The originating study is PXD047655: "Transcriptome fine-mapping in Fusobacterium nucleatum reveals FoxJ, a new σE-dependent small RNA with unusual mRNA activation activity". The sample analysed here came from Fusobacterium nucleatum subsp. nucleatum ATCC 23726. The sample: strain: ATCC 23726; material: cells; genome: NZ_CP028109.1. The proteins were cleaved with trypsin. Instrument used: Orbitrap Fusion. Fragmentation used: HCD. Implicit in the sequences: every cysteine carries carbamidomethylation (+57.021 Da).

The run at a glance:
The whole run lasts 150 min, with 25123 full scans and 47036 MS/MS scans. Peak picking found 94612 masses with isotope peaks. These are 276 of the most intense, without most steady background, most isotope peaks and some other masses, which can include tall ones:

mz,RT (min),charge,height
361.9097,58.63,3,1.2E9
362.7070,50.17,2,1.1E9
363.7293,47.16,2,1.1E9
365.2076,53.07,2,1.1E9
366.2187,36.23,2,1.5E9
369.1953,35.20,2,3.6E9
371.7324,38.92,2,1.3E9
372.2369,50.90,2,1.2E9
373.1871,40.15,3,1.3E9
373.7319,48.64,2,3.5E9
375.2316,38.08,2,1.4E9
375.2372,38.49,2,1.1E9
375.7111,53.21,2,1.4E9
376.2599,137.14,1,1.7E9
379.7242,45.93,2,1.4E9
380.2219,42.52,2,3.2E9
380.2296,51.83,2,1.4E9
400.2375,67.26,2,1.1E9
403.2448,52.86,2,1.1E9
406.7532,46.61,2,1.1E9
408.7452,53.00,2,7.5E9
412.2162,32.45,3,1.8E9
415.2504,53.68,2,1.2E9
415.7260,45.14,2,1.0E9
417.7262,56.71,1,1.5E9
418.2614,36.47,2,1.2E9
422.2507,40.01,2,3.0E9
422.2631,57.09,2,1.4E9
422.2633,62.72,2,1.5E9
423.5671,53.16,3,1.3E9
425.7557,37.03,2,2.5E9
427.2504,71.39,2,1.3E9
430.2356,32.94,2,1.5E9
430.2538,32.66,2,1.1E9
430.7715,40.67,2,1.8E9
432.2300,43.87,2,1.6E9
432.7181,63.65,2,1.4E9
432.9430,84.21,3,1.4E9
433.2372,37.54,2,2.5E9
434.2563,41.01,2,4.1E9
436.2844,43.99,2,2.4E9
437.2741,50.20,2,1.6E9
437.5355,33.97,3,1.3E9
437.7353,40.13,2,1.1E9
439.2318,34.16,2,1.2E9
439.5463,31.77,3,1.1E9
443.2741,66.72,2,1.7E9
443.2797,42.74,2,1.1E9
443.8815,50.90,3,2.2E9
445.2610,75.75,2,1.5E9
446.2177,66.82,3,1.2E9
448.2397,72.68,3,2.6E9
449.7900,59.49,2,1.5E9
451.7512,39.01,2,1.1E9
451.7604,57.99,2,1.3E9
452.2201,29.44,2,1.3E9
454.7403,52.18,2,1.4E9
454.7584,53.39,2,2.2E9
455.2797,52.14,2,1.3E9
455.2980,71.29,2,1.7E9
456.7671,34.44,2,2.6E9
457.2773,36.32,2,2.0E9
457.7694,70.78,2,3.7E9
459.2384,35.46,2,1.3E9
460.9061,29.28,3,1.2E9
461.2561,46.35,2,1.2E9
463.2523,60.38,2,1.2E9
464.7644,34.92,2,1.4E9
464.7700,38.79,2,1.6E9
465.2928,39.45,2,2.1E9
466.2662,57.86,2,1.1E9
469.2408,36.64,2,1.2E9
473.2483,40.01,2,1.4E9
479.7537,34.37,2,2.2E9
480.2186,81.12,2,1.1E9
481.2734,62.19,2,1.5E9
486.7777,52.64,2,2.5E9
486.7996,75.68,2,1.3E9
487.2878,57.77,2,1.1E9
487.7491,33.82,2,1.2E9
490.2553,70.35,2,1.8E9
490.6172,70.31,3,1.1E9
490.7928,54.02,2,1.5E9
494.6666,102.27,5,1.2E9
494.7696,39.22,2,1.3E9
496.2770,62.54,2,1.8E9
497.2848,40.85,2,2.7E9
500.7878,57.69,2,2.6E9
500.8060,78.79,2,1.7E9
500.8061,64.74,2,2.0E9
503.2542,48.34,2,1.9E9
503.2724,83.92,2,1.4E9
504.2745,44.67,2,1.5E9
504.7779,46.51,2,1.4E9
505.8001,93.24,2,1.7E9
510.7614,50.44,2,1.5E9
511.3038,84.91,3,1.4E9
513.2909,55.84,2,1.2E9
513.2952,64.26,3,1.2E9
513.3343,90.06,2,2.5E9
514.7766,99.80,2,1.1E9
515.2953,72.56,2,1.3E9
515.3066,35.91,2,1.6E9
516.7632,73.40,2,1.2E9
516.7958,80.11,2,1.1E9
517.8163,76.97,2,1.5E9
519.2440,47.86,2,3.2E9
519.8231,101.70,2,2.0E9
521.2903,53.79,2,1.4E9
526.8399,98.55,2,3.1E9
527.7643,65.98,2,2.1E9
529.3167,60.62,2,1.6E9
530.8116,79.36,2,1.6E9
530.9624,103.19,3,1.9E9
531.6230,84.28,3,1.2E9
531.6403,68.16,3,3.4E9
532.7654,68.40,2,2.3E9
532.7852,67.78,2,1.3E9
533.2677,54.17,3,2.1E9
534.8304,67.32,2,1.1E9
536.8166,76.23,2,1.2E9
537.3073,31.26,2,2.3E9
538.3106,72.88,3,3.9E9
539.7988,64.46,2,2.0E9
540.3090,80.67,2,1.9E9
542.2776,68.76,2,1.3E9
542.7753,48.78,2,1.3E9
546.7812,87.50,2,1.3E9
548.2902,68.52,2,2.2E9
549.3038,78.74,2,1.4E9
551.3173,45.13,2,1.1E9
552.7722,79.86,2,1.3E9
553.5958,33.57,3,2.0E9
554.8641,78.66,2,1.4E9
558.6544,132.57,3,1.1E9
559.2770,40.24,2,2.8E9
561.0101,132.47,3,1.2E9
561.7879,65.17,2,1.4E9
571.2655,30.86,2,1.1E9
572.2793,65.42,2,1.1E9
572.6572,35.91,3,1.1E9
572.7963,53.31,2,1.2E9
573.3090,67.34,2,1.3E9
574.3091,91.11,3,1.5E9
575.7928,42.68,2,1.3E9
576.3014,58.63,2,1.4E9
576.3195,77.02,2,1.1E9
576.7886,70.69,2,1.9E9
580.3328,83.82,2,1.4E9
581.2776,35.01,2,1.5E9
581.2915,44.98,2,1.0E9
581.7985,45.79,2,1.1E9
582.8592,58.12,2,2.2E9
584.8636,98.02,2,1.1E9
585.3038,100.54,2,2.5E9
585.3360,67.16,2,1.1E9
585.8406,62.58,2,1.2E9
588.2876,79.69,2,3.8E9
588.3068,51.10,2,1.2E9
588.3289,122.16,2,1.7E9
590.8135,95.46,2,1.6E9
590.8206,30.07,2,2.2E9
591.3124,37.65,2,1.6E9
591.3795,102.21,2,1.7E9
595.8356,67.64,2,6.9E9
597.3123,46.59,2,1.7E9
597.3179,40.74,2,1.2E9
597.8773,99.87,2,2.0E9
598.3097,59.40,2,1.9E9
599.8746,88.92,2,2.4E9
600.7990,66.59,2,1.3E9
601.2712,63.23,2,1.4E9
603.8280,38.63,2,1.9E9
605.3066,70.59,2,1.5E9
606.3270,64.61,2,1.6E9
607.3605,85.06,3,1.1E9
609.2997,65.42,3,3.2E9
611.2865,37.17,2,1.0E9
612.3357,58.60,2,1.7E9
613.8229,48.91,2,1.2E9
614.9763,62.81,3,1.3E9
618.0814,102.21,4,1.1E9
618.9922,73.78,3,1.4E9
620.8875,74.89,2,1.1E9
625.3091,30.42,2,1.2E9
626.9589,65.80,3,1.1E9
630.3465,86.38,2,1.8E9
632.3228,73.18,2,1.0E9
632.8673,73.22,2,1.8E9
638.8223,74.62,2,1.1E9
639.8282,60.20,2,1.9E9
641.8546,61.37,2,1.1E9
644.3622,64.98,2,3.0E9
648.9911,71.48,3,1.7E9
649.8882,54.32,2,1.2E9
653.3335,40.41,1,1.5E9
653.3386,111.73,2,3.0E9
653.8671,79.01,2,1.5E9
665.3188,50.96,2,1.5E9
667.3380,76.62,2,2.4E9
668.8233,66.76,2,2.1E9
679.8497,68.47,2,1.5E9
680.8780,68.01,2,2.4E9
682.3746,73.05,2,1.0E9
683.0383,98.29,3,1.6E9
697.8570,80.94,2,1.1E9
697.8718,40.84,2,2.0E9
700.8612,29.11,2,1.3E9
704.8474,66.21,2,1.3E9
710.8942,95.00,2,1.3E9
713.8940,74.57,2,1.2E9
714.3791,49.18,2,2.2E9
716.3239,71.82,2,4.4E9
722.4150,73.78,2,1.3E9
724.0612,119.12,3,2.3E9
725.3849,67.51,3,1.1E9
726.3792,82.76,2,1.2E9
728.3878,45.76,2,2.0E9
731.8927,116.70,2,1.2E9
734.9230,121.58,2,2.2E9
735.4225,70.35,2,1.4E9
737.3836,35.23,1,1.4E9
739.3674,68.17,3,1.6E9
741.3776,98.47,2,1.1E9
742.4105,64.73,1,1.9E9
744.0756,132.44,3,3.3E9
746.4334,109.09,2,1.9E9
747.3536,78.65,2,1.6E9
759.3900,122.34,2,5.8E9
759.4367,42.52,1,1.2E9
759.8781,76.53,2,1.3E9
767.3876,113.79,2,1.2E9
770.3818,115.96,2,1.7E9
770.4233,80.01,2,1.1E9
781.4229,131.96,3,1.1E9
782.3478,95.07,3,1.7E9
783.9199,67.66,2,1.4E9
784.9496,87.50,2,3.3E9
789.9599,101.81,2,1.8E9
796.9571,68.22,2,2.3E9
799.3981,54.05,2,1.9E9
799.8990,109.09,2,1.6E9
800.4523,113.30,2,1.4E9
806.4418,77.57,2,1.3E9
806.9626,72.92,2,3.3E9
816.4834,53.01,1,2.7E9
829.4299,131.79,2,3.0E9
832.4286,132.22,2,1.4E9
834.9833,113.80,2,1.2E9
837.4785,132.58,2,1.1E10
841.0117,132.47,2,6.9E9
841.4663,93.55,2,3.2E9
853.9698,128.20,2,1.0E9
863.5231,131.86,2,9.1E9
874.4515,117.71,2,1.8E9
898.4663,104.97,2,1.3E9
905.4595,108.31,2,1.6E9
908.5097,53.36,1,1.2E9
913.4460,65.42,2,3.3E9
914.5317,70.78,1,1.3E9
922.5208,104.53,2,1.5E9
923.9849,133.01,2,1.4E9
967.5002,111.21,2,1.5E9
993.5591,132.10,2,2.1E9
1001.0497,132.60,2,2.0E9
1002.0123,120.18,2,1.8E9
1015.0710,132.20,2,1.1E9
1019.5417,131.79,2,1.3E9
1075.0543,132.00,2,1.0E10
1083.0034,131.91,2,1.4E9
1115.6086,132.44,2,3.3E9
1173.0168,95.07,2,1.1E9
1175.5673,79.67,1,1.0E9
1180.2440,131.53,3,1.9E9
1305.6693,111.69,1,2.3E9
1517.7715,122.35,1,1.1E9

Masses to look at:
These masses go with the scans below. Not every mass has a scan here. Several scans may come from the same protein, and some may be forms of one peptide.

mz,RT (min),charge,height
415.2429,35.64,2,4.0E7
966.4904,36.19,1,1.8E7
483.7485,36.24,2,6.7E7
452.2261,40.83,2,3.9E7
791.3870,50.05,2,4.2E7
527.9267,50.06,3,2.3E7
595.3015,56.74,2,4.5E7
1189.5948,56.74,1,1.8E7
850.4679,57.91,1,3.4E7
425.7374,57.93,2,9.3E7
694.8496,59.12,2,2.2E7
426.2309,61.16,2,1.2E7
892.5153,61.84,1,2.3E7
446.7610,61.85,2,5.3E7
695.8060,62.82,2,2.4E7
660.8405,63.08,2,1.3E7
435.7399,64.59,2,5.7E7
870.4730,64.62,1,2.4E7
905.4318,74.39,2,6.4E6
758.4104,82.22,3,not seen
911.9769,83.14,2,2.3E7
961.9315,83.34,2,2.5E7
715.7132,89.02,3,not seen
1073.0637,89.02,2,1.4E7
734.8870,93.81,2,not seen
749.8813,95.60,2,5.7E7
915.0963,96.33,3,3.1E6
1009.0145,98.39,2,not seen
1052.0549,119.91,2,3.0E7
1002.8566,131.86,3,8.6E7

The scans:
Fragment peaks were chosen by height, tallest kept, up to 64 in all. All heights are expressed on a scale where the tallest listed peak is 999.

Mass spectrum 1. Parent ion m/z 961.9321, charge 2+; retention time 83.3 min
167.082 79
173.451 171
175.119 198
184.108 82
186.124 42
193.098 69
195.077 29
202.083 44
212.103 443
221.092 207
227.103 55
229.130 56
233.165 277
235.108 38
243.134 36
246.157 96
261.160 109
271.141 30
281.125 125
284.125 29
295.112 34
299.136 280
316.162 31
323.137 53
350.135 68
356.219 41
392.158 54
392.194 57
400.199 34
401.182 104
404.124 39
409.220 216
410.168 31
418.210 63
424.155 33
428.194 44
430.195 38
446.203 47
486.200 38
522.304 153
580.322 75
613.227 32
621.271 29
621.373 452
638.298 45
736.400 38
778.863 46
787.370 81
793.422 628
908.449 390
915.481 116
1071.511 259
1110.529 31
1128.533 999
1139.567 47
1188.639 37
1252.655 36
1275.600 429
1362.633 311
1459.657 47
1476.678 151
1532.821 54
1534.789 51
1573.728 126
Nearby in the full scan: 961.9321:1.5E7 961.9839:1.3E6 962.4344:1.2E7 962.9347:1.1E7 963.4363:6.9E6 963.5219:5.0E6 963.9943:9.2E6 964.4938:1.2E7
Sequence: YGEPNSFGYDGDVIYAR
Confidence: almost certain, 99%
Protein: Alpha-2-macroglobulin family protein (HMPREF0397_0223, D5RAI8)
Assignments: 175.119 is y1, 246.157 is y2, 409.220 is y3, 522.304 is y4, 621.373 is y5, 736.400 is y6, 793.422 is y7, 908.449 is y8, 1071.511 is y9, 1128.533 is y10, 1275.600 is y11, 1362.633 is y12, 1476.678 is y13, 1573.728 is y14, 787.370 is y14++, 221.092 is b2, 350.135 is b3, 229.130 is y2-NH3, 392.194 is y3-NH3, 1110.529 is y10-H2O, 1459.657 is y13-NH3, 778.863 is y14-NH3++, 193.098 is a2, 184.108 is internal PN-CO, 202.083 is internal NS, 212.103 is internal PN, 227.103 is internal EP, 235.108 is internal SF, 281.125 is internal PNS-H2O, 284.125 is internal GEP, 299.136 is internal PNS, 446.203 is internal PNSF

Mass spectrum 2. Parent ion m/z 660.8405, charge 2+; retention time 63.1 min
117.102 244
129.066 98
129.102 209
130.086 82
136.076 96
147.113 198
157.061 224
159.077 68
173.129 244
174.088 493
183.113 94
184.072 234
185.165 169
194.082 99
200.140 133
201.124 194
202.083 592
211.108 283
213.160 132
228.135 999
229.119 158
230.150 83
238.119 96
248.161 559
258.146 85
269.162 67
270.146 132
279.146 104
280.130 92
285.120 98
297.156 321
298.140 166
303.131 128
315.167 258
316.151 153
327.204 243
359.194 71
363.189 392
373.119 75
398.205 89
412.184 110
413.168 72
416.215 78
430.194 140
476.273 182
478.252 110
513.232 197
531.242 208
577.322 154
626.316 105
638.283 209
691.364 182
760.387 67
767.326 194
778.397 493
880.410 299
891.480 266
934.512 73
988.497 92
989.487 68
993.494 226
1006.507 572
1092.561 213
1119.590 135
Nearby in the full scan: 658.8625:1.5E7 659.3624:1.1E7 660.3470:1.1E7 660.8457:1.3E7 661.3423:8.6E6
Sequence: NSIDLSNTIDTK
Confidence: highly likely, 90%
Protein: Alpha-2-macroglobulin family protein (HMPREF0397_0223, D5RAI8)
Assignments: 147.113 is y1, 248.161 is y2, 363.189 is y3, 476.273 is y4, 577.322 is y5, 691.364 is y6, 778.397 is y7, 891.480 is y8, 1006.507 is y9, 1119.590 is y10, 202.083 is b2, 315.167 is b3, 430.194 is b4, 129.102 is y1-H2O, 130.086 is y1-NH3, 230.150 is y2-H2O, 760.387 is y7-H2O, 988.497 is y9-H2O, 989.487 is y9-NH3, 184.072 is b2-H2O, 297.156 is b3-H2O, 298.140 is b3-NH3, 412.184 is b4-H2O, 413.168 is b4-NH3, 174.088 is a2, 173.129 is internal SI-CO, 183.113 is internal SI-H2O, 201.124 is internal SI, 229.119 is internal ID, 285.120 is internal SNT-H2O, 303.131 is internal SNT, 316.151 is internal SID, 416.215 is internal LSNT

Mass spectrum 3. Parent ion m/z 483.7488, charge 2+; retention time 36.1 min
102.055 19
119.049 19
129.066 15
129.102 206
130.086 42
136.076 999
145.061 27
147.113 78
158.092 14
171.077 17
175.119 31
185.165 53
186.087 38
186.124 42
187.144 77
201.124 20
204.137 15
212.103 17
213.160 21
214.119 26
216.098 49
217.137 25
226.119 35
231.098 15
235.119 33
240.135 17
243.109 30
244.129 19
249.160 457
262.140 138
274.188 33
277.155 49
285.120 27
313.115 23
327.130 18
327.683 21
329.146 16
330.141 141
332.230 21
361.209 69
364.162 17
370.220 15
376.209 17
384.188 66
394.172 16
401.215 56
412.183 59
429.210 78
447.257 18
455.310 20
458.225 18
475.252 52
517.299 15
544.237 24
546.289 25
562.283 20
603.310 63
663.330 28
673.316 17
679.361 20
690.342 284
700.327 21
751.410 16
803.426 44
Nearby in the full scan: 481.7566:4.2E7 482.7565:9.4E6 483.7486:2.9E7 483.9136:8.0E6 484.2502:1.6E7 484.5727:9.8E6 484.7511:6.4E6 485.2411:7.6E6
Sequence: YLSGANVDK
Confidence: almost certain, 99%
Protein: Alpha-2-macroglobulin family protein (HMPREF0397_0223, D5RAI8)
Assignments: 147.113 is y1, 262.140 is y2, 361.209 is y3, 475.252 is y4, 546.289 is y5, 603.310 is y6, 690.342 is y7, 803.426 is y8, 277.155 is b2, 129.102 is y1-H2O, 130.086 is y1-NH3, 244.129 is y2-H2O, 458.225 is y4-NH3, 673.316 is y7-NH3, 249.160 is a2, 129.066 is internal GA, 145.061 is internal SG, 158.092 is internal AN-CO, 186.087 is internal AN, 186.124 is internal NV-CO, 201.124 is internal LS, 214.119 is internal NV, 216.098 is internal SGA, 243.109 is internal GAN, 329.146 is internal NVD, 330.141 is internal SGAN, 136.076 is immonium Y
Likely co-fragmented peptide: VLYPNDSTDDGKK, charge 3, m/z 484.57; its peaks: 213.160 is b2, 332.230 is y3, 447.257 is y4, 562.283 is y5, 663.330 is y6

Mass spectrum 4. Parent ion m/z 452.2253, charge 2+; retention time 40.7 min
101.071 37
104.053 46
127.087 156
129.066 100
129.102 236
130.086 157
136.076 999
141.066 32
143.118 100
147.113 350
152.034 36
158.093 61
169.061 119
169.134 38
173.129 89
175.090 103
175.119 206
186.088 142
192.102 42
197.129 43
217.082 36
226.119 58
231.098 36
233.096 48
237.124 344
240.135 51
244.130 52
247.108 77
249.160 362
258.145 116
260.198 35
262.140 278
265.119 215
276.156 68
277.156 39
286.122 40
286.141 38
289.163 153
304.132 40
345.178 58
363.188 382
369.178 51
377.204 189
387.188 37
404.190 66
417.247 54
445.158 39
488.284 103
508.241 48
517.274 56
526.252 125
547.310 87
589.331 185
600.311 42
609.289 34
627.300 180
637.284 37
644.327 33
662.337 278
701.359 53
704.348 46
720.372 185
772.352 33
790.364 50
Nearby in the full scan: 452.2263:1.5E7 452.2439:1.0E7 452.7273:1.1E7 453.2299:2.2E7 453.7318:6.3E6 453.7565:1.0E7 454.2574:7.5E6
Sequence: LYTYTDK
Confidence: almost certain, 99%
Protein: Alpha-2-macroglobulin family protein (HMPREF0397_0223, D5RAI8)
Assignments: 147.113 is y1, 262.140 is y2, 363.188 is y3, 526.252 is y4, 627.300 is y5, 790.364 is y6, 277.156 is b2, 129.102 is y1-H2O, 130.086 is y1-NH3, 244.130 is y2-H2O, 345.178 is y3-H2O, 508.241 is y4-H2O, 609.289 is y5-H2O, 772.352 is y6-H2O, 249.160 is a2, 217.082 is internal TD, 237.124 is internal YT-CO, 247.108 is internal YT-H2O, 265.119 is internal YT, 136.076 is immonium Y

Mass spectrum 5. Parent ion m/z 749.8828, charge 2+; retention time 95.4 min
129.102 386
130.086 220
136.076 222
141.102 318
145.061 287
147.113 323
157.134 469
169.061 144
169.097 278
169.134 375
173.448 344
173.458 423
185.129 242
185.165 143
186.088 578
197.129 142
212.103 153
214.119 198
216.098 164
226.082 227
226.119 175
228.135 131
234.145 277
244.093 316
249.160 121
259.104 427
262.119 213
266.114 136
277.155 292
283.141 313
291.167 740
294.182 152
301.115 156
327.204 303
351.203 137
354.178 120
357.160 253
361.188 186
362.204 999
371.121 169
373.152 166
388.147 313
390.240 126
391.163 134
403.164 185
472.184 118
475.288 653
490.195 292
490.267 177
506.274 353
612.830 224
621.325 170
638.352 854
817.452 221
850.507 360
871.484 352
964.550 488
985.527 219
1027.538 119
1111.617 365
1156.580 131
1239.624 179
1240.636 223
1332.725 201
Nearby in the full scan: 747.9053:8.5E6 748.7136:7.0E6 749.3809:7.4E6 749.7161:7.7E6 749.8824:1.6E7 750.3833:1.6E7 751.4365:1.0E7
Sequence: SGNEFNVLYLAGSK
Confidence: almost certain, 99%
Protein: Alpha-2-macroglobulin family protein (HMPREF0397_0223, D5RAI8)
Assignments: 147.113 is y1, 234.145 is y2, 291.167 is y3, 362.204 is y4, 475.288 is y5, 638.352 is y6, 850.507 is y8, 964.550 is y9, 1111.617 is y10, 145.061 is b2, 259.104 is b3, 388.147 is b4, 129.102 is y1-H2O, 130.086 is y1-NH3, 621.325 is y6-NH3, 371.121 is b4-NH3, 216.098 is internal AGS, 301.115 is internal GNE, 327.204 is internal NVL, 361.188 is internal FNV, 373.152 is internal NEF-H2O, 390.240 is internal LYL, 391.163 is internal NEF, 490.267 is internal NVLY, 136.076 is immonium Y

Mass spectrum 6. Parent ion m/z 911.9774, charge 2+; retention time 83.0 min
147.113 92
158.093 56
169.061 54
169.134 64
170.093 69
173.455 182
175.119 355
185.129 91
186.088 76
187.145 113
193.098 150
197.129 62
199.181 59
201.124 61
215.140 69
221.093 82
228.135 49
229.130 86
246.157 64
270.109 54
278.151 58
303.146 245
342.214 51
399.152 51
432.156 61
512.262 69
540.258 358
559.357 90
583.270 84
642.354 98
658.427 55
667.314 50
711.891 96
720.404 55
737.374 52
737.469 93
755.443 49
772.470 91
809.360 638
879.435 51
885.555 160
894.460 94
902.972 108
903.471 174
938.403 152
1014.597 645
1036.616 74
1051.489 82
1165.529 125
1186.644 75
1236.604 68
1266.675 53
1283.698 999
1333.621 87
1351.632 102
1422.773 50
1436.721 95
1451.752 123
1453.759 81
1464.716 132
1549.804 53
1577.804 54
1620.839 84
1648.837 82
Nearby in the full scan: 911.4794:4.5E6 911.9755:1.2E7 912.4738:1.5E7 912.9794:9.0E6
Sequence: GYYRPGDEINVSLIAR
Confidence: almost certain, 99%
Protein: Alpha-2-macroglobulin family protein (HMPREF0397_0223, D5RAI8)
Assignments: 175.119 is y1, 246.157 is y2, 559.357 is y5, 658.427 is y6, 772.470 is y7, 885.555 is y8, 1014.597 is y9, 1186.644 is y11, 1283.698 is y12, 642.354 is y12++, 720.404 is y13++, 221.093 is b2, 540.258 is b4, 809.360 is b7, 938.403 is b8, 1051.489 is b9, 1165.529 is b10, 583.270 is b10++, 1351.632 is b12, 1464.716 is b13, 1577.804 is b14, 1648.837 is b15, 158.093 is y1-NH3, 229.130 is y2-NH3, 342.214 is y3-NH3, 755.443 is y7-NH3, 1266.675 is y12-NH3, 1422.773 is y13-NH3, 711.891 is y13-NH3++, 1333.621 is b12-H2O, 667.314 is b12-H2O++, 193.098 is a2, 512.262 is a4, 1436.721 is a13, 1549.804 is a14, 1620.839 is a15, 902.972 is p-H2O++, 903.471 is p-NH3++, 185.129 is internal IA, 201.124 is internal SL, 228.135 is internal IN, 270.109 is internal PGD, 399.152 is internal PGDE

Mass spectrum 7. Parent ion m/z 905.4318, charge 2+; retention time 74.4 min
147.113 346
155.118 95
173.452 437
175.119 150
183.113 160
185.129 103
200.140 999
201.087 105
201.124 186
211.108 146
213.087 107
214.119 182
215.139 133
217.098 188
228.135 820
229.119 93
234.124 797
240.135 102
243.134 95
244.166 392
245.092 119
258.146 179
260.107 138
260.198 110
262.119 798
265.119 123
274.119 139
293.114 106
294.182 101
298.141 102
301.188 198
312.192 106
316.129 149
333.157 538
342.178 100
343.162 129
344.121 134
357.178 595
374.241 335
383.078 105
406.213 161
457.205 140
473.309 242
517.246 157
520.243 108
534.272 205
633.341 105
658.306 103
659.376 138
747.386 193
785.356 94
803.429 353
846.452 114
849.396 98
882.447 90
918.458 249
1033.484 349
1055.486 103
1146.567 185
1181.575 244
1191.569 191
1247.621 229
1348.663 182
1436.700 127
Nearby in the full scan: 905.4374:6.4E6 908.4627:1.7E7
Sequence: NFAETTLDDGSGEVNLK
Confidence: almost certain, 99%
Protein: Alpha-2-macroglobulin family protein (HMPREF0397_0223, D5RAI8)
Assignments: 147.113 is y1, 260.198 is y2, 374.241 is y3, 473.309 is y4, 659.376 is y6, 803.429 is y8, 918.458 is y9, 1033.484 is y10, 517.246 is y10++, 1146.567 is y11, 1247.621 is y12, 1348.663 is y13, 262.119 is b2, 333.157 is b3, 245.092 is b2-NH3, 316.129 is b3-NH3, 234.124 is a2, 343.162 is internal EVN
Likely co-fragmented peptide: NIEYVDTEVNVQMQK, charge 2, m/z 905.44; its peaks: 228.135 is b2, 357.178 is b3, 406.213 is y3, 520.243 is b4, 534.272 is y4, 633.341 is y5, 747.386 is y6, 846.452 is y7, 1191.569 is y10

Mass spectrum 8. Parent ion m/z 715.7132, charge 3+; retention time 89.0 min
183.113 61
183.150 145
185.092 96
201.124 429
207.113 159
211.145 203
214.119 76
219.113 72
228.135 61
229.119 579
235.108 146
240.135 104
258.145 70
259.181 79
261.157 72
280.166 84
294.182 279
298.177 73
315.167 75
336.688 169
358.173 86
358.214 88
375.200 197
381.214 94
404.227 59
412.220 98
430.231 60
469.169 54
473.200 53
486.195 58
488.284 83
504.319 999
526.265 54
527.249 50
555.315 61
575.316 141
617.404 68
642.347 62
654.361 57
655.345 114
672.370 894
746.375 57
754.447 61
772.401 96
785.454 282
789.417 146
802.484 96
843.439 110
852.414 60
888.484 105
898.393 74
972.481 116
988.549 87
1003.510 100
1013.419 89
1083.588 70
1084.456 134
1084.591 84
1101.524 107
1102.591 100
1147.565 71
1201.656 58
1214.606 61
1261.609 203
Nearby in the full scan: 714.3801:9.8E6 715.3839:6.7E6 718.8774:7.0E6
Sequence: KEPSLSFVDSGNVLPSINNK
Confidence: almost certain, 99%
Protein: Alpha-2-macroglobulin family protein (HMPREF0397_0223, D5RAI8)
Assignments: 261.157 is y2, 375.200 is y3, 488.284 is y4, 575.316 is y5, 672.370 is y6, 336.688 is y6++, 785.454 is y7, 258.145 is b2, 555.315 is b5, 642.347 is b6, 789.417 is b7, 888.484 is b8, 1003.510 is b9, 1147.565 is b11, 1261.609 is b12, 358.173 is y3-NH3, 654.361 is y6-H2O, 655.345 is y6-NH3, 240.135 is b2-H2O, 280.166 is internal PSL-H2O, 298.177 is internal PSL, 315.167 is internal SIN, 412.220 is internal PSIN, 526.265 is internal PSINN

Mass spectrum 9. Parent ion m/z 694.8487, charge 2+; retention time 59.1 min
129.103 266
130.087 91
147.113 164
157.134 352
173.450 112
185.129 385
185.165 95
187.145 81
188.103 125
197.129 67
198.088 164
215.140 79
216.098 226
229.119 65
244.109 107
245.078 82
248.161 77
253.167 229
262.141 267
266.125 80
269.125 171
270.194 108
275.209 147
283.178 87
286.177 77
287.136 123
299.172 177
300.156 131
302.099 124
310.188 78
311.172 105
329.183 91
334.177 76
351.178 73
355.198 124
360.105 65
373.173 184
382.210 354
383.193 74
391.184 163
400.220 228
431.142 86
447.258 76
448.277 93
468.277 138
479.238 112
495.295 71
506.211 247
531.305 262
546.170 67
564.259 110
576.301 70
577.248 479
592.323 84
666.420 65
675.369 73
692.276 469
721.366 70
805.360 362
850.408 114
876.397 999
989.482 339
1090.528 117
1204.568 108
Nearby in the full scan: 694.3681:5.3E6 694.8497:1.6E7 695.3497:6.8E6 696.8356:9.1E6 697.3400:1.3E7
Sequence: IANTIAIDADEDK
Confidence: almost certain, 99%
Protein: Alpha-2-macroglobulin family protein (HMPREF0397_0223, D5RAI8)
Assignments: 147.113 is y1, 262.141 is y2, 391.184 is y3, 506.211 is y4, 577.248 is y5, 692.276 is y6, 805.360 is y7, 876.397 is y8, 989.482 is y9, 1090.528 is y10, 1204.568 is y11, 185.129 is b2, 299.172 is b3, 400.220 is b4, 129.103 is y1-H2O, 130.087 is y1-NH3, 373.173 is y3-H2O, 382.210 is b4-H2O, 383.193 is b4-NH3, 495.295 is b5-H2O, 157.134 is a2, 187.145 is internal TI-CO, 188.103 is internal NT-CO, 197.129 is internal TI-H2O, 198.088 is internal NT-H2O, 215.140 is internal TI, 216.098 is internal NT, 229.119 is internal ID, 245.078 is internal DE, 269.125 is internal ANT-H2O, 286.177 is internal TIA, 287.136 is internal ANT, 300.156 is internal AID, 302.099 is internal DAD, 311.172 is internal NTI-H2O, 329.183 is internal NTI, 360.105 is internal DED, 431.142 is internal DADE

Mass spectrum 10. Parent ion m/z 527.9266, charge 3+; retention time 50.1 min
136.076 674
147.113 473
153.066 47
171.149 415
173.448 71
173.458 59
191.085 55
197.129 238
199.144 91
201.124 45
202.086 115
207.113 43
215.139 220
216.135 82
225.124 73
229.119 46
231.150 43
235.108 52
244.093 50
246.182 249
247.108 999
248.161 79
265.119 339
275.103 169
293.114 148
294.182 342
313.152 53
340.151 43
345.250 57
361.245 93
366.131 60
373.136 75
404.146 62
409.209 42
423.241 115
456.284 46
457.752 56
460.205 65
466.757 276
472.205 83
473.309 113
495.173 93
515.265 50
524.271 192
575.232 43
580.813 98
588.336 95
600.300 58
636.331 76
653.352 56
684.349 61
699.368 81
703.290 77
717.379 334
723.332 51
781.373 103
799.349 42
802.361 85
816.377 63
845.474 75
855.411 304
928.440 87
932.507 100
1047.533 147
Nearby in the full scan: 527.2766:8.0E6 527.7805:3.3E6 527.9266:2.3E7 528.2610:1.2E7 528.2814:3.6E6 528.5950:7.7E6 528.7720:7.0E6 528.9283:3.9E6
Sequence: EYEIDSKEDQVVK
Confidence: almost certain, 99%
Protein: Alpha-2-macroglobulin family protein (HMPREF0397_0223, D5RAI8)
Assignments: 147.113 is y1, 246.182 is y2, 345.250 is y3, 473.309 is y4, 588.336 is y5, 717.379 is y6, 845.474 is y7, 423.241 is y7++, 932.507 is y8, 466.757 is y8++, 1047.533 is y9, 524.271 is y9++, 580.813 is y10++, 293.114 is b2, 456.284 is y4-NH3, 699.368 is y6-H2O, 457.752 is y8-H2O++, 515.265 is y9-H2O++, 636.331 is y11-H2O++, 275.103 is b2-H2O, 404.146 is b3-H2O, 265.119 is a2, 171.149 is internal VV-CO, 199.144 is internal VV, 201.124 is internal ID-CO, 216.135 is internal SK, 229.119 is internal ID, 244.093 is internal DQ, 373.136 is internal EDQ, 460.205 is internal DSKE, 472.205 is internal EDQV, 136.076 is immonium Y

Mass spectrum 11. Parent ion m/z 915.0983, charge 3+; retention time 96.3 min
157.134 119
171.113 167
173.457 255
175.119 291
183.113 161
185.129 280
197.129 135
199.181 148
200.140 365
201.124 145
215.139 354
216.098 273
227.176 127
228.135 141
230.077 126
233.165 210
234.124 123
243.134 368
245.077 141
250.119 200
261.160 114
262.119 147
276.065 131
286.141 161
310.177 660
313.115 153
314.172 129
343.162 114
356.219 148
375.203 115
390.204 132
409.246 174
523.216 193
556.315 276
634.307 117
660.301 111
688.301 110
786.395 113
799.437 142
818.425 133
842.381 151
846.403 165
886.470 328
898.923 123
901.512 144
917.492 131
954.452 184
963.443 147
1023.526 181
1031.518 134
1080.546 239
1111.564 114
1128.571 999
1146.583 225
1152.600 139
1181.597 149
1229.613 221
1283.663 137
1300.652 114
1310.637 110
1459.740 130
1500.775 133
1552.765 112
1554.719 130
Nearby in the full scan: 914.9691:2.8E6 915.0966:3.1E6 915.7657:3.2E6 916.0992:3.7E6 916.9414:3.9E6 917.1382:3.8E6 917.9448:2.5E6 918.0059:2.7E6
Sequence: LGDGTNFIEIEDEETGHSSGVFVYK
Confidence: almost certain, 99%
Protein: Alpha-2-macroglobulin family protein (HMPREF0397_0223, D5RAI8)
Assignments: 310.177 is y2, 409.246 is y3, 556.315 is y4, 799.437 is y7, 886.470 is y8, 1023.526 is y9, 1080.546 is y10, 1181.597 is y11, 1310.637 is y12, 1554.719 is y14, 842.381 is y15++, 898.923 is y16++, 963.443 is y17++, 171.113 is b2, 286.141 is b3, 343.162 is b4, 688.301 is b7-NH3, 230.077 is internal GDG, 356.219 is internal IEI, 375.203 is internal NFI, 390.204 is internal FIE

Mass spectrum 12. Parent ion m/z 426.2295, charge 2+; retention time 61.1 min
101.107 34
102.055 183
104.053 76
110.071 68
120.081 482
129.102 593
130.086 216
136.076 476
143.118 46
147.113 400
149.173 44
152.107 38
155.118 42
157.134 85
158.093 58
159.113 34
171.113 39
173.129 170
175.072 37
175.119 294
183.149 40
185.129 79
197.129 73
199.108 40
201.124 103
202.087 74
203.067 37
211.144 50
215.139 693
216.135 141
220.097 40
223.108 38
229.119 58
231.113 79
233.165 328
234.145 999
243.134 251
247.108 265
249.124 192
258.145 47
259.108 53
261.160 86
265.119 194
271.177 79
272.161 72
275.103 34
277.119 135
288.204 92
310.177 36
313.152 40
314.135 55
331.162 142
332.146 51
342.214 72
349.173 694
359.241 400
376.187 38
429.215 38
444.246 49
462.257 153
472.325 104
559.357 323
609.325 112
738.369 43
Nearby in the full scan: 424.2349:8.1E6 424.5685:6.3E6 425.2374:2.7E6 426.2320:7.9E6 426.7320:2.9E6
Sequence: LEFIN(deam)SK
Confidence: almost certain, 99%
Protein: Alpha-2-macroglobulin family protein (HMPREF0397_0223, D5RAI8)
Assignments: 147.113 is y1, 234.145 is y2, 349.173 is y3, 462.257 is y4, 609.325 is y5, 738.369 is y6, 243.134 is b2, 129.102 is y1-H2O, 130.086 is y1-NH3, 216.135 is y2-H2O, 331.162 is y3-H2O, 332.146 is y3-NH3, 444.246 is y4-H2O, 215.139 is a2, 175.072 is internal N(deam)S-CO, 201.124 is internal IN(deam)-CO, 203.067 is internal N(deam)S, 229.119 is internal IN(deam), 233.165 is internal FI-CO, 249.124 is internal EF-CO, 259.108 is internal EF-H2O, 261.160 is internal FI, 277.119 is internal EF, 376.187 is internal FIN(deam), 101.107 is immonium K, 102.055 is immonium E, 120.081 is immonium F

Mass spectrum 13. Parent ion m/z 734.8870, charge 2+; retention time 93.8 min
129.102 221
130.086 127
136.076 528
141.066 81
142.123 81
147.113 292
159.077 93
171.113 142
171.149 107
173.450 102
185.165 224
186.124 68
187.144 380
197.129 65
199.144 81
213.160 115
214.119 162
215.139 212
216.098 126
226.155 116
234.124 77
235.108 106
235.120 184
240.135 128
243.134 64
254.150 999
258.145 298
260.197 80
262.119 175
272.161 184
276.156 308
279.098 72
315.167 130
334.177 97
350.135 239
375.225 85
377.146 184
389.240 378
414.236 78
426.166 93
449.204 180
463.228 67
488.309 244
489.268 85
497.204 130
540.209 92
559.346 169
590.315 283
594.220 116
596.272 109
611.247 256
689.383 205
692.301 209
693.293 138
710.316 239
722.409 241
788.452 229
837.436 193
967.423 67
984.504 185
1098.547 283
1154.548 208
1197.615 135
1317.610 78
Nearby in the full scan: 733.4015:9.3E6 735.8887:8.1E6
Sequence: GTIVNFDYAVIEK
Confidence: almost certain, 99%
Protein: Alpha-2-macroglobulin family protein (HMPREF0397_0223, D5RAI8)
Assignments: 147.113 is y1, 276.156 is y2, 389.240 is y3, 488.309 is y4, 559.346 is y5, 722.409 is y6, 837.436 is y7, 984.504 is y8, 1098.547 is y9, 1197.615 is y10, 159.077 is b2, 272.161 is b3, 129.102 is y1-H2O, 130.086 is y1-NH3, 258.145 is y2-H2O, 141.066 is b2-H2O, 254.150 is b3-H2O, 171.113 is internal AV, 185.165 is internal IV-CO, 186.124 is internal VN-CO, 213.160 is internal IV, 214.119 is internal VN, 234.124 is internal NF-CO, 235.108 is internal YA, 243.134 is internal IE, 262.119 is internal NF, 279.098 is internal DY, 334.177 is internal YAV, 350.135 is internal DYA, 377.146 is internal NFD, 426.166 is internal FDY, 449.204 is internal DYAV, 497.204 is internal FDYA, 540.209 is internal NFDY, 136.076 is immonium Y
Likely co-fragmented peptide: LTFTPHIDGGDYVVVTNVEK, charge 3, m/z 735.38; its peaks: 215.139 is b2, 375.225 is y3, 489.268 is y4, 590.315 is y5, 689.383 is y6, 788.452 is y7, 1154.548 is b11, 1317.610 is b12

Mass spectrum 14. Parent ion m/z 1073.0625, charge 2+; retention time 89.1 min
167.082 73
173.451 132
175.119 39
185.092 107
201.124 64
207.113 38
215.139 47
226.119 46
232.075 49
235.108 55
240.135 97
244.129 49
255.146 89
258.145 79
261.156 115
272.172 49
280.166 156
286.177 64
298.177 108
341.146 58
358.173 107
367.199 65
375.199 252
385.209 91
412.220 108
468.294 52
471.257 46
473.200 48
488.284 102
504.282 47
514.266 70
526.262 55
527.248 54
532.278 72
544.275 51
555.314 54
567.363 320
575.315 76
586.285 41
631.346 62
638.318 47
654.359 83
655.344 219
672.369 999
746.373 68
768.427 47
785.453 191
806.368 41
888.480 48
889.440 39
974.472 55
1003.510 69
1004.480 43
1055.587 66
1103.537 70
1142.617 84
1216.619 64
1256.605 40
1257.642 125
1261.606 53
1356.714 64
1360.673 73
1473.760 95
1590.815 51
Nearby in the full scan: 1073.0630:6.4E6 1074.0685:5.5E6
The same neutral mass as scan 8, at another charge and at about the same time. The peaks in common include scan 8's b9, b12, y2, y3, y4, y5, y6 and y7.
Sequence: KEPSLSFVDSGNVLPSINNK
Confidence: almost certain, 99%
Protein: Alpha-2-macroglobulin family protein (HMPREF0397_0223, D5RAI8)
Assignments: 261.156 is y2, 375.199 is y3, 488.284 is y4, 575.315 is y5, 672.369 is y6, 785.453 is y7, 1055.587 is y10, 1142.617 is y11, 1257.642 is y12, 1356.714 is y13, 1590.815 is y15, 258.145 is b2, 555.314 is b5, 888.480 is b8, 1003.510 is b9, 1261.606 is b12, 1360.673 is b13, 1473.760 is b14, 244.129 is y2-NH3, 358.173 is y3-NH3, 471.257 is y4-NH3, 654.359 is y6-H2O, 655.344 is y6-NH3, 768.427 is y7-NH3, 240.135 is b2-H2O, 167.082 is internal PS-H2O, 185.092 is internal PS, 201.124 is internal SL, 207.113 is internal SF-CO, 235.108 is internal SF, 280.166 is internal PSL-H2O, 298.177 is internal PSL, 385.209 is internal PSLS, 412.220 is internal PSIN, 526.262 is internal PSINN, 532.278 is internal PSLSF, 631.346 is internal PSLSFV

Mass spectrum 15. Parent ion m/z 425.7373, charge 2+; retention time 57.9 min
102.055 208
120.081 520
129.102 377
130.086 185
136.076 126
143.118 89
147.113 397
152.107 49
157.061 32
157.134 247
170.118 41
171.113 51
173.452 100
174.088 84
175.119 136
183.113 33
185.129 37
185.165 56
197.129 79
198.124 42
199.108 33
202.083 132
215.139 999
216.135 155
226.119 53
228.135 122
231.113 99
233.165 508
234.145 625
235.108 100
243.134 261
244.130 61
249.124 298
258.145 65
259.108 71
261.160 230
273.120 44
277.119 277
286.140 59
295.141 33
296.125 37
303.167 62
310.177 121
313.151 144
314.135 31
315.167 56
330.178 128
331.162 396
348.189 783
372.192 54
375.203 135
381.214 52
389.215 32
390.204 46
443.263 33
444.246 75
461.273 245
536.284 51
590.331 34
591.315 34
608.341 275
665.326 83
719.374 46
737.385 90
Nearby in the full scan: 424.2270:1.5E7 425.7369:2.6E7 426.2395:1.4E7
Against scan 12, the neutral mass is about 0.98 Da lighter. Recurring here: that scan's b2, y1 and y2. Shifted by that mass: that scan's y3 to 348.189, y4 to 461.273, y5 to 608.341, y6 to 737.385.
Sequence: LEFINSK
Confidence: almost certain, 99%
Protein: Alpha-2-macroglobulin family protein (HMPREF0397_0223, D5RAI8)
Assignments: 147.113 is y1, 234.145 is y2, 348.189 is y3, 461.273 is y4, 608.341 is y5, 737.385 is y6, 243.134 is b2, 390.204 is b3, 129.102 is y1-H2O, 130.086 is y1-NH3, 216.135 is y2-H2O, 330.178 is y3-H2O, 331.162 is y3-NH3, 443.263 is y4-H2O, 444.246 is y4-NH3, 590.331 is y5-H2O, 591.315 is y5-NH3, 719.374 is y6-H2O, 372.192 is b3-H2O, 215.139 is a2, 174.088 is internal NS-CO, 202.083 is internal NS, 228.135 is internal IN, 233.165 is internal FI-CO, 249.124 is internal EF-CO, 259.108 is internal EF-H2O, 261.160 is internal FI, 277.119 is internal EF, 315.167 is internal INS, 375.203 is internal FIN, 102.055 is immonium E, 120.081 is immonium F

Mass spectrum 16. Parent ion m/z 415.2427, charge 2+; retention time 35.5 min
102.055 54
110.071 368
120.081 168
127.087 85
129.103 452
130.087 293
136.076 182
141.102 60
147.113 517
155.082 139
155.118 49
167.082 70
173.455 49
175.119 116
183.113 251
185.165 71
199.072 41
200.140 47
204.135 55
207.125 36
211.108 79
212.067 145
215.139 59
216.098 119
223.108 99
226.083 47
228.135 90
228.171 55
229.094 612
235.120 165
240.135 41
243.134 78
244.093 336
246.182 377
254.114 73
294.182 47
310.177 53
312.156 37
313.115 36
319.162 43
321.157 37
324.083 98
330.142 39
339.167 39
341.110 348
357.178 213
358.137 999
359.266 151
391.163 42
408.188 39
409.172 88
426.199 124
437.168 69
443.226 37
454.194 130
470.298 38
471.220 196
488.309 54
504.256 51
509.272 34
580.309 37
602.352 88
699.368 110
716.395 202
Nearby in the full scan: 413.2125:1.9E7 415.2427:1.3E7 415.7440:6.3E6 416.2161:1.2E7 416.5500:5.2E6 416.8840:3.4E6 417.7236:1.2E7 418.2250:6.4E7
Sequence: INNEIVK
Confidence: almost certain, 99%
Protein: Alpha-2-macroglobulin family protein (HMPREF0397_0223, D5RAI8)
Assignments: 147.113 is y1, 246.182 is y2, 359.266 is y3, 488.309 is y4, 602.352 is y5, 716.395 is y6, 228.135 is b2, 471.220 is b4, 129.103 is y1-H2O, 130.087 is y1-NH3, 228.171 is y2-H2O, 470.298 is y4-H2O, 699.368 is y6-NH3, 211.108 is b2-NH3, 454.194 is b4-NH3, 200.140 is a2, 443.226 is a4, 339.167 is internal NEI-H2O, 357.178 is internal NEI, 358.137 is internal NNE, 102.055 is immonium E

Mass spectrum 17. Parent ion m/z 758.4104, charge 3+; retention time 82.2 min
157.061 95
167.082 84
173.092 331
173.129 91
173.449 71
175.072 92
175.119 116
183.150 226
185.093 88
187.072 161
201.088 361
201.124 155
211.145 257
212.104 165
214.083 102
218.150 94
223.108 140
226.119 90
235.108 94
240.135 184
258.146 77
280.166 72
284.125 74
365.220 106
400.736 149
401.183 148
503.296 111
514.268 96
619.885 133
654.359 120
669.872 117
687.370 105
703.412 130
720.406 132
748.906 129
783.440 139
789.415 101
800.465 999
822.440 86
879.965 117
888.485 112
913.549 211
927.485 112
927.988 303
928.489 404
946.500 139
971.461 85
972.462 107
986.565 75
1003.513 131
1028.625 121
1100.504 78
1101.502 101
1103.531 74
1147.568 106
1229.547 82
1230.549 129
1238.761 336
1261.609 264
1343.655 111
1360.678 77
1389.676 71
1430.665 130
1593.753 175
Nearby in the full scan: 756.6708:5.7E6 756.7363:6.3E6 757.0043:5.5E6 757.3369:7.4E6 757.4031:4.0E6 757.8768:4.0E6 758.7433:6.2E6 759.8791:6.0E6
Relative to scan 8, the neutral mass is about 128.09 Da heavier. The peaks in common include that scan's b2, b7, b8, b9, b11 and b12. Shifted by that mass, divided by the ion's charge: scan 8's y3 to 503.296 (y4 here), y5 to 703.412 (y6 here), y6 to 800.465 (y7 here), y6++ to 400.736 (y7++ here), y7 to 913.549 (y8 here).
Sequence: KEPSLSFVDSGNVLPSINNKK
Confidence: almost certain, 99%
Protein: Alpha-2-macroglobulin family protein (HMPREF0397_0223, D5RAI8)
Assignments: 503.296 is y4, 703.412 is y6, 800.465 is y7, 400.736 is y7++, 913.549 is y8, 258.146 is b2, 789.415 is b7, 888.485 is b8, 1003.513 is b9, 1147.568 is b11, 1261.609 is b12, 1360.678 is b13, 783.440 is y7-NH3, 240.135 is b2-H2O, 1343.655 is b13-NH3, 654.359 is internal PSINNK

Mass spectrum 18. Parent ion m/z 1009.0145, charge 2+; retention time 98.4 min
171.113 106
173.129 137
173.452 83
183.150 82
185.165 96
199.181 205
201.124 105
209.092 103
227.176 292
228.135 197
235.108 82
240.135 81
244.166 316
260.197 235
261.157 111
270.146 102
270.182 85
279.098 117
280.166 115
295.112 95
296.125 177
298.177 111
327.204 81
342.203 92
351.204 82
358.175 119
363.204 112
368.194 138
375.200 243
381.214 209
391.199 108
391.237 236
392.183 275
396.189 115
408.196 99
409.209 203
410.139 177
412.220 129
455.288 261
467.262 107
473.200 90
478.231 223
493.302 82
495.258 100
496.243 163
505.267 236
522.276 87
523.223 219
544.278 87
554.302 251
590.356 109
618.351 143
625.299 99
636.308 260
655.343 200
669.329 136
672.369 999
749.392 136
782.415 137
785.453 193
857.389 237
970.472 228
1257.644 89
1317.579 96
Against scan 14, this peptide measures about 128.10 Da lighter. Shared peaks include scan 14's y2, y3, y6, y7 and y12.
Sequence: EPSLSFVDSGNVLPSINNK
Confidence: highly likely, 90%
Protein: Alpha-2-macroglobulin family protein (HMPREF0397_0223, D5RAI8)
Assignments: 261.157 is y2, 375.200 is y3, 672.369 is y6, 785.453 is y7, 1257.644 is y12, 358.175 is y3-NH3, 655.343 is y6-NH3, 209.092 is b2-H2O, 296.125 is b3-H2O, 409.209 is b4-H2O, 496.243 is b5-H2O, 280.166 is internal PSL-H2O, 298.177 is internal PSL, 327.204 is internal NVL, 412.220 is internal PSIN

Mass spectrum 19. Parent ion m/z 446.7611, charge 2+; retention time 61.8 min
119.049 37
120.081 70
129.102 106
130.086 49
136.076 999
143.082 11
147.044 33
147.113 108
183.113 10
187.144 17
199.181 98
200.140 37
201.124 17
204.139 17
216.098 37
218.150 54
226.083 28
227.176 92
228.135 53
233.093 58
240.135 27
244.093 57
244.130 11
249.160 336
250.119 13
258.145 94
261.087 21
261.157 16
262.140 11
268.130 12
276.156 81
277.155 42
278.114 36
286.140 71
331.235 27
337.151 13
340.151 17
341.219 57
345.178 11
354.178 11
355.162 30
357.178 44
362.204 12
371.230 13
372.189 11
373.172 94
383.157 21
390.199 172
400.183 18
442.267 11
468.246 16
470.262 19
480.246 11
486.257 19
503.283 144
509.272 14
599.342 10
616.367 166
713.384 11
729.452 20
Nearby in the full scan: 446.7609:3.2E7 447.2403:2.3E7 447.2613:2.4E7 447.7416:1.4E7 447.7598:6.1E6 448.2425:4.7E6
Sequence: YILLNEK
Confidence: almost certain, 98%
Protein: Alpha-2-macroglobulin family protein (HMPREF0397_0223, D5RAI8)
Assignments: 147.113 is y1, 276.156 is y2, 390.199 is y3, 503.283 is y4, 616.367 is y5, 729.452 is y6, 277.155 is b2, 129.102 is y1-H2O, 130.086 is y1-NH3, 258.145 is y2-H2O, 372.189 is y3-H2O, 373.172 is y3-NH3, 486.257 is y4-NH3, 599.342 is y5-NH3, 249.160 is a2, 199.181 is internal IL-CO, 200.140 is internal LN-CO, 216.098 is internal NE-CO, 226.083 is internal NE-H2O, 227.176 is internal IL, 228.135 is internal LN, 244.093 is internal NE, 341.219 is internal LLN, 357.178 is internal LNE, 470.262 is internal LLNE, 136.076 is immonium Y

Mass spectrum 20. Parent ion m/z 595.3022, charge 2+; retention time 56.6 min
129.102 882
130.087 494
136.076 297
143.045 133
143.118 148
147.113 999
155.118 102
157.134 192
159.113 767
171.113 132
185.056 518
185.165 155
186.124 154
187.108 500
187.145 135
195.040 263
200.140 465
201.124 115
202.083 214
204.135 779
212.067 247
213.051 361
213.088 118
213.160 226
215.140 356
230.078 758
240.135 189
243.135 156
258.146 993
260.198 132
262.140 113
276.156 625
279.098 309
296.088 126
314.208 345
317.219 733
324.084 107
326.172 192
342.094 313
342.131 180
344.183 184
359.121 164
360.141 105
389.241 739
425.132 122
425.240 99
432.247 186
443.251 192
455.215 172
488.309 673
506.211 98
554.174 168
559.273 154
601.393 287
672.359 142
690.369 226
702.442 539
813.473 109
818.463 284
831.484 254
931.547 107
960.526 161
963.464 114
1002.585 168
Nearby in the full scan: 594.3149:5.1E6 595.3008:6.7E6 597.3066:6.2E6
Sequence: DNEETIVIEK
Confidence: almost certain, 99%
Protein: Alpha-2-macroglobulin family protein (HMPREF0397_0223, D5RAI8)
Assignments: 147.113 is y1, 276.156 is y2, 389.241 is y3, 488.309 is y4, 601.393 is y5, 702.442 is y6, 831.484 is y7, 960.526 is y8, 230.078 is b2, 359.121 is b3, 129.102 is y1-H2O, 130.087 is y1-NH3, 258.146 is y2-H2O, 813.473 is y7-H2O, 212.067 is b2-H2O, 213.051 is b2-NH3, 342.094 is b3-NH3, 202.083 is a2, 185.165 is internal IV-CO, 187.145 is internal TI-CO, 213.160 is internal IV, 215.140 is internal TI, 243.135 is internal IE, 314.208 is internal TIV, 326.172 is internal ETI-H2O, 342.131 is internal EET-H2O, 344.183 is internal ETI, 360.141 is internal EET, 443.251 is internal ETIV

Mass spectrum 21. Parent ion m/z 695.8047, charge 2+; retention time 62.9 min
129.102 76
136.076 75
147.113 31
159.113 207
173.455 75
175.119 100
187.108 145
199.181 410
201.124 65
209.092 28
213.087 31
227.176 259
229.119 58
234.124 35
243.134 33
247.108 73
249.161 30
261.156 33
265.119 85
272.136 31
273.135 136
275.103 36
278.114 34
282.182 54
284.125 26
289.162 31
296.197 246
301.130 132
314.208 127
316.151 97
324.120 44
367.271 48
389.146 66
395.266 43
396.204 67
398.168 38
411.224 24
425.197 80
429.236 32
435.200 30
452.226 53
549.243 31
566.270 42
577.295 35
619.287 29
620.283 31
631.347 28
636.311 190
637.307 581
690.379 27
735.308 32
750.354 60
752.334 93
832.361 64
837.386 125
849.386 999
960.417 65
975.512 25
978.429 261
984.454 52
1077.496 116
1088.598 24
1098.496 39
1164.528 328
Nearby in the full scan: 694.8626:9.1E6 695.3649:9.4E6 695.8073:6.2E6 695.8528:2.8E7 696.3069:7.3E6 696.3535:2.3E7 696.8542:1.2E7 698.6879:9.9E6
Sequence: EYNFSNPSNYR
Confidence: highly likely, 85%
Close rivals: something else [less likely, 15%]
Protein: Alpha-2-macroglobulin family protein (HMPREF0397_0223, D5RAI8)
Assignments: 175.119 is y1, 452.226 is y3, 636.311 is y5, 750.354 is y6, 837.386 is y7, 984.454 is y8, 1098.496 is y9, 435.200 is y3-NH3, 619.287 is y5-NH3, 275.103 is b2-H2O, 389.146 is b3-H2O, 265.119 is a2, 136.076 is immonium Y
Likely co-fragmented peptide: HYIGIDLGGTNTK, charge 2, m/z 694.86; its peaks: 147.113 is y1, 301.130 is b2, 577.295 is y6, 690.379 is y7, 975.512 is y10, 1088.598 is y11

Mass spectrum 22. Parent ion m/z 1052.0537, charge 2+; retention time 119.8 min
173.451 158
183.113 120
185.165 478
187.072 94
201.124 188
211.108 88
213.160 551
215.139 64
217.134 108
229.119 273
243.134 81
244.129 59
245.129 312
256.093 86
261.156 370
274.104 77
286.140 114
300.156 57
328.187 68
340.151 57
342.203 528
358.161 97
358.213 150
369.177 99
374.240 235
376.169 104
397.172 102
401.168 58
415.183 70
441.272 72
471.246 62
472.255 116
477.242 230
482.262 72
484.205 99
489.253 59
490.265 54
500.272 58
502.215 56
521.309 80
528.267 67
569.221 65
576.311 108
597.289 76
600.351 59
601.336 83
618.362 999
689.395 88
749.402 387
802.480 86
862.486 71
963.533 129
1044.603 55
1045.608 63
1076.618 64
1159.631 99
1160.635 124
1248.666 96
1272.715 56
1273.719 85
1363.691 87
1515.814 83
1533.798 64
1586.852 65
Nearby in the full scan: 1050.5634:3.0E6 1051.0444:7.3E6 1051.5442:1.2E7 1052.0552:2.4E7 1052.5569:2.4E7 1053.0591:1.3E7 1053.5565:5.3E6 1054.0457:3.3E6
Sequence: LVEVEGLDGDITIMPFINK
Confidence: about even, 50%
Close rivals: LVEVEGLDGDITIMPFLNK [about even, 50%]
Protein: Alpha-2-macroglobulin family protein (HMPREF0397_0223, D5RAI8)
Assignments under the best match: 261.156 is y2, 374.240 is y3, 521.309 is y4, 618.362 is y5, 749.402 is y6, 862.486 is y7, 963.533 is y8, 1076.618 is y9, 1248.666 is y11, 1363.691 is y12, 1533.798 is y14, 213.160 is b2, 342.203 is b3, 441.272 is b4, 244.129 is y2-NH3, 601.336 is y5-NH3, 185.165 is a2, 201.124 is internal VE-CO, 211.108 is internal VE-H2O, 215.139 is internal IT, 217.134 is internal PF-CO, 229.119 is internal VE, 245.129 is internal PF, 286.140 is internal VEG, 300.156 is internal EGL, 328.187 is internal VEV, 340.151 is internal EVE-H2O, 358.161 is internal EVE, 358.213 is internal PFI, 376.169 is internal MPF, 401.168 is internal LDGD, 415.183 is internal EVEG, 472.255 is internal PFIN, 489.253 is internal IMPF
Likely co-fragmented peptide: DASLEANQIDEILLVGGSTR, charge 2, m/z 1051.04; its peaks: 187.072 is b2, 274.104 is b3, 477.242 is y5, 576.311 is y6, 689.395 is y7, 802.480 is y8, 1044.603 is y10, 1159.631 is y11, 1272.715 is y12

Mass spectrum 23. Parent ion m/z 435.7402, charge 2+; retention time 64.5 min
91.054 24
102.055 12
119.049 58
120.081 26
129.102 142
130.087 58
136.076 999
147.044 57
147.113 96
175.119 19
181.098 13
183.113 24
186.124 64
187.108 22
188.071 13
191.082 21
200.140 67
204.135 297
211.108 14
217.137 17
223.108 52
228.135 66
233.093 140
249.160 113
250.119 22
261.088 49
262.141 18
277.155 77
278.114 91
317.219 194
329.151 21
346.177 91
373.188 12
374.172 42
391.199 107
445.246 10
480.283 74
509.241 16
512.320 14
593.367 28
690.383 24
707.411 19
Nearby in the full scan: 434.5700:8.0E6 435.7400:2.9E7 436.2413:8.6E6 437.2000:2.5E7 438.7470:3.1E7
Sequence: YNLYLGK
Confidence: almost certain, 99%
Protein: Alpha-2-macroglobulin family protein (HMPREF0397_0223, D5RAI8)
Assignments: 147.113 is y1, 204.135 is y2, 317.219 is y3, 480.283 is y4, 593.367 is y5, 707.411 is y6, 278.114 is b2, 391.199 is b3, 129.102 is y1-H2O, 130.087 is y1-NH3, 186.124 is y2-H2O, 187.108 is y2-NH3, 690.383 is y6-NH3, 261.088 is b2-NH3, 373.188 is b3-H2O, 374.172 is b3-NH3, 250.119 is a2, 200.140 is internal NL-CO, 228.135 is internal NL, 249.160 is internal LY-CO, 277.155 is internal LY, 136.076 is immonium Y

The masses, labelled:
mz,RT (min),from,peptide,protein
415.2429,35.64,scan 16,INNEIVK,Alpha-2-macroglobulin family protein (D5RAI8)
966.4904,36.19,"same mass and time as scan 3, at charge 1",YLSGANVDK,Alpha-2-macroglobulin family protein (D5RAI8)
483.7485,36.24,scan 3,YLSGANVDK,Alpha-2-macroglobulin family protein (D5RAI8)
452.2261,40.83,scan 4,LYTYTDK,Alpha-2-macroglobulin family protein (D5RAI8)
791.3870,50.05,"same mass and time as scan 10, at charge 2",EYEIDSKEDQVVK,Alpha-2-macroglobulin family protein (D5RAI8)
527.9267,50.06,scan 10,EYEIDSKEDQVVK,Alpha-2-macroglobulin family protein (D5RAI8)
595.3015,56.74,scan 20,DNEETIVIEK,Alpha-2-macroglobulin family protein (D5RAI8)
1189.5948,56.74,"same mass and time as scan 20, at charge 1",DNEETIVIEK,Alpha-2-macroglobulin family protein (D5RAI8)
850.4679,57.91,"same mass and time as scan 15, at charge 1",LEFINSK,Alpha-2-macroglobulin family protein (D5RAI8)
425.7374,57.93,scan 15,LEFINSK,Alpha-2-macroglobulin family protein (D5RAI8)
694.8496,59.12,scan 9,IANTIAIDADEDK,Alpha-2-macroglobulin family protein (D5RAI8)
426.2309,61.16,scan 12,LEFIN(deam)SK,Alpha-2-macroglobulin family protein (D5RAI8)
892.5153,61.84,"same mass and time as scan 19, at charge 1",YILLNEK,Alpha-2-macroglobulin family protein (D5RAI8)
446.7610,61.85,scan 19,YILLNEK,Alpha-2-macroglobulin family protein (D5RAI8)
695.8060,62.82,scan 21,EYNFSNPSNYR,Alpha-2-macroglobulin family protein (D5RAI8)
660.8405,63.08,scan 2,NSIDLSNTIDTK,Alpha-2-macroglobulin family protein (D5RAI8)
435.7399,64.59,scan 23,YNLYLGK,Alpha-2-macroglobulin family protein (D5RAI8)
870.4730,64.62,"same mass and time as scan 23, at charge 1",YNLYLGK,Alpha-2-macroglobulin family protein (D5RAI8)
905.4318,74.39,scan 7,NFAETTLDDGSGEVNLK,Alpha-2-macroglobulin family protein (D5RAI8)
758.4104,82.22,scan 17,KEPSLSFVDSGNVLPSINNKK,Alpha-2-macroglobulin family protein (D5RAI8)
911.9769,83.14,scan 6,GYYRPGDEINVSLIAR,Alpha-2-macroglobulin family protein (D5RAI8)
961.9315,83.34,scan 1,YGEPNSFGYDGDVIYAR,Alpha-2-macroglobulin family protein (D5RAI8)
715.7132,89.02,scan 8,KEPSLSFVDSGNVLPSINNK,Alpha-2-macroglobulin family protein (D5RAI8)
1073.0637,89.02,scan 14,KEPSLSFVDSGNVLPSINNK,Alpha-2-macroglobulin family protein (D5RAI8)
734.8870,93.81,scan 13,GTIVNFDYAVIEK,Alpha-2-macroglobulin family protein (D5RAI8)
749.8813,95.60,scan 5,SGNEFNVLYLAGSK,Alpha-2-macroglobulin family protein (D5RAI8)
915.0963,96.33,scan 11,LGDGTNFIEIEDEETGHSSGVFVYK,Alpha-2-macroglobulin family protein (D5RAI8)
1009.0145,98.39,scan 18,EPSLSFVDSGNVLPSINNK,Alpha-2-macroglobulin family protein (D5RAI8)
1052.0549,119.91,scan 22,LVEVEGLDGDITIMPFINK (I or L uncertain),Alpha-2-macroglobulin family protein (D5RAI8)
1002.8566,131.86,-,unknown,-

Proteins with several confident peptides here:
- Scans 1, 2, 3, 4, 5, 6, 7, 8, 9, 10, 11, 12, 13, 14, 15, 16, 17, 18, 19, 20, 21, 22 and 23: 21 peptides of Alpha-2-macroglobulin family protein (HMPREF0397_0223, D5RAI8). These scans cover residues 78-96, 132-159, 212-236, 258-274, 313-319, 350-363, 382-404, 428-434, 477-489, 509-530, 539-549, 554-570, 629-635, 697-721 and 784-793 of its 1618 residues.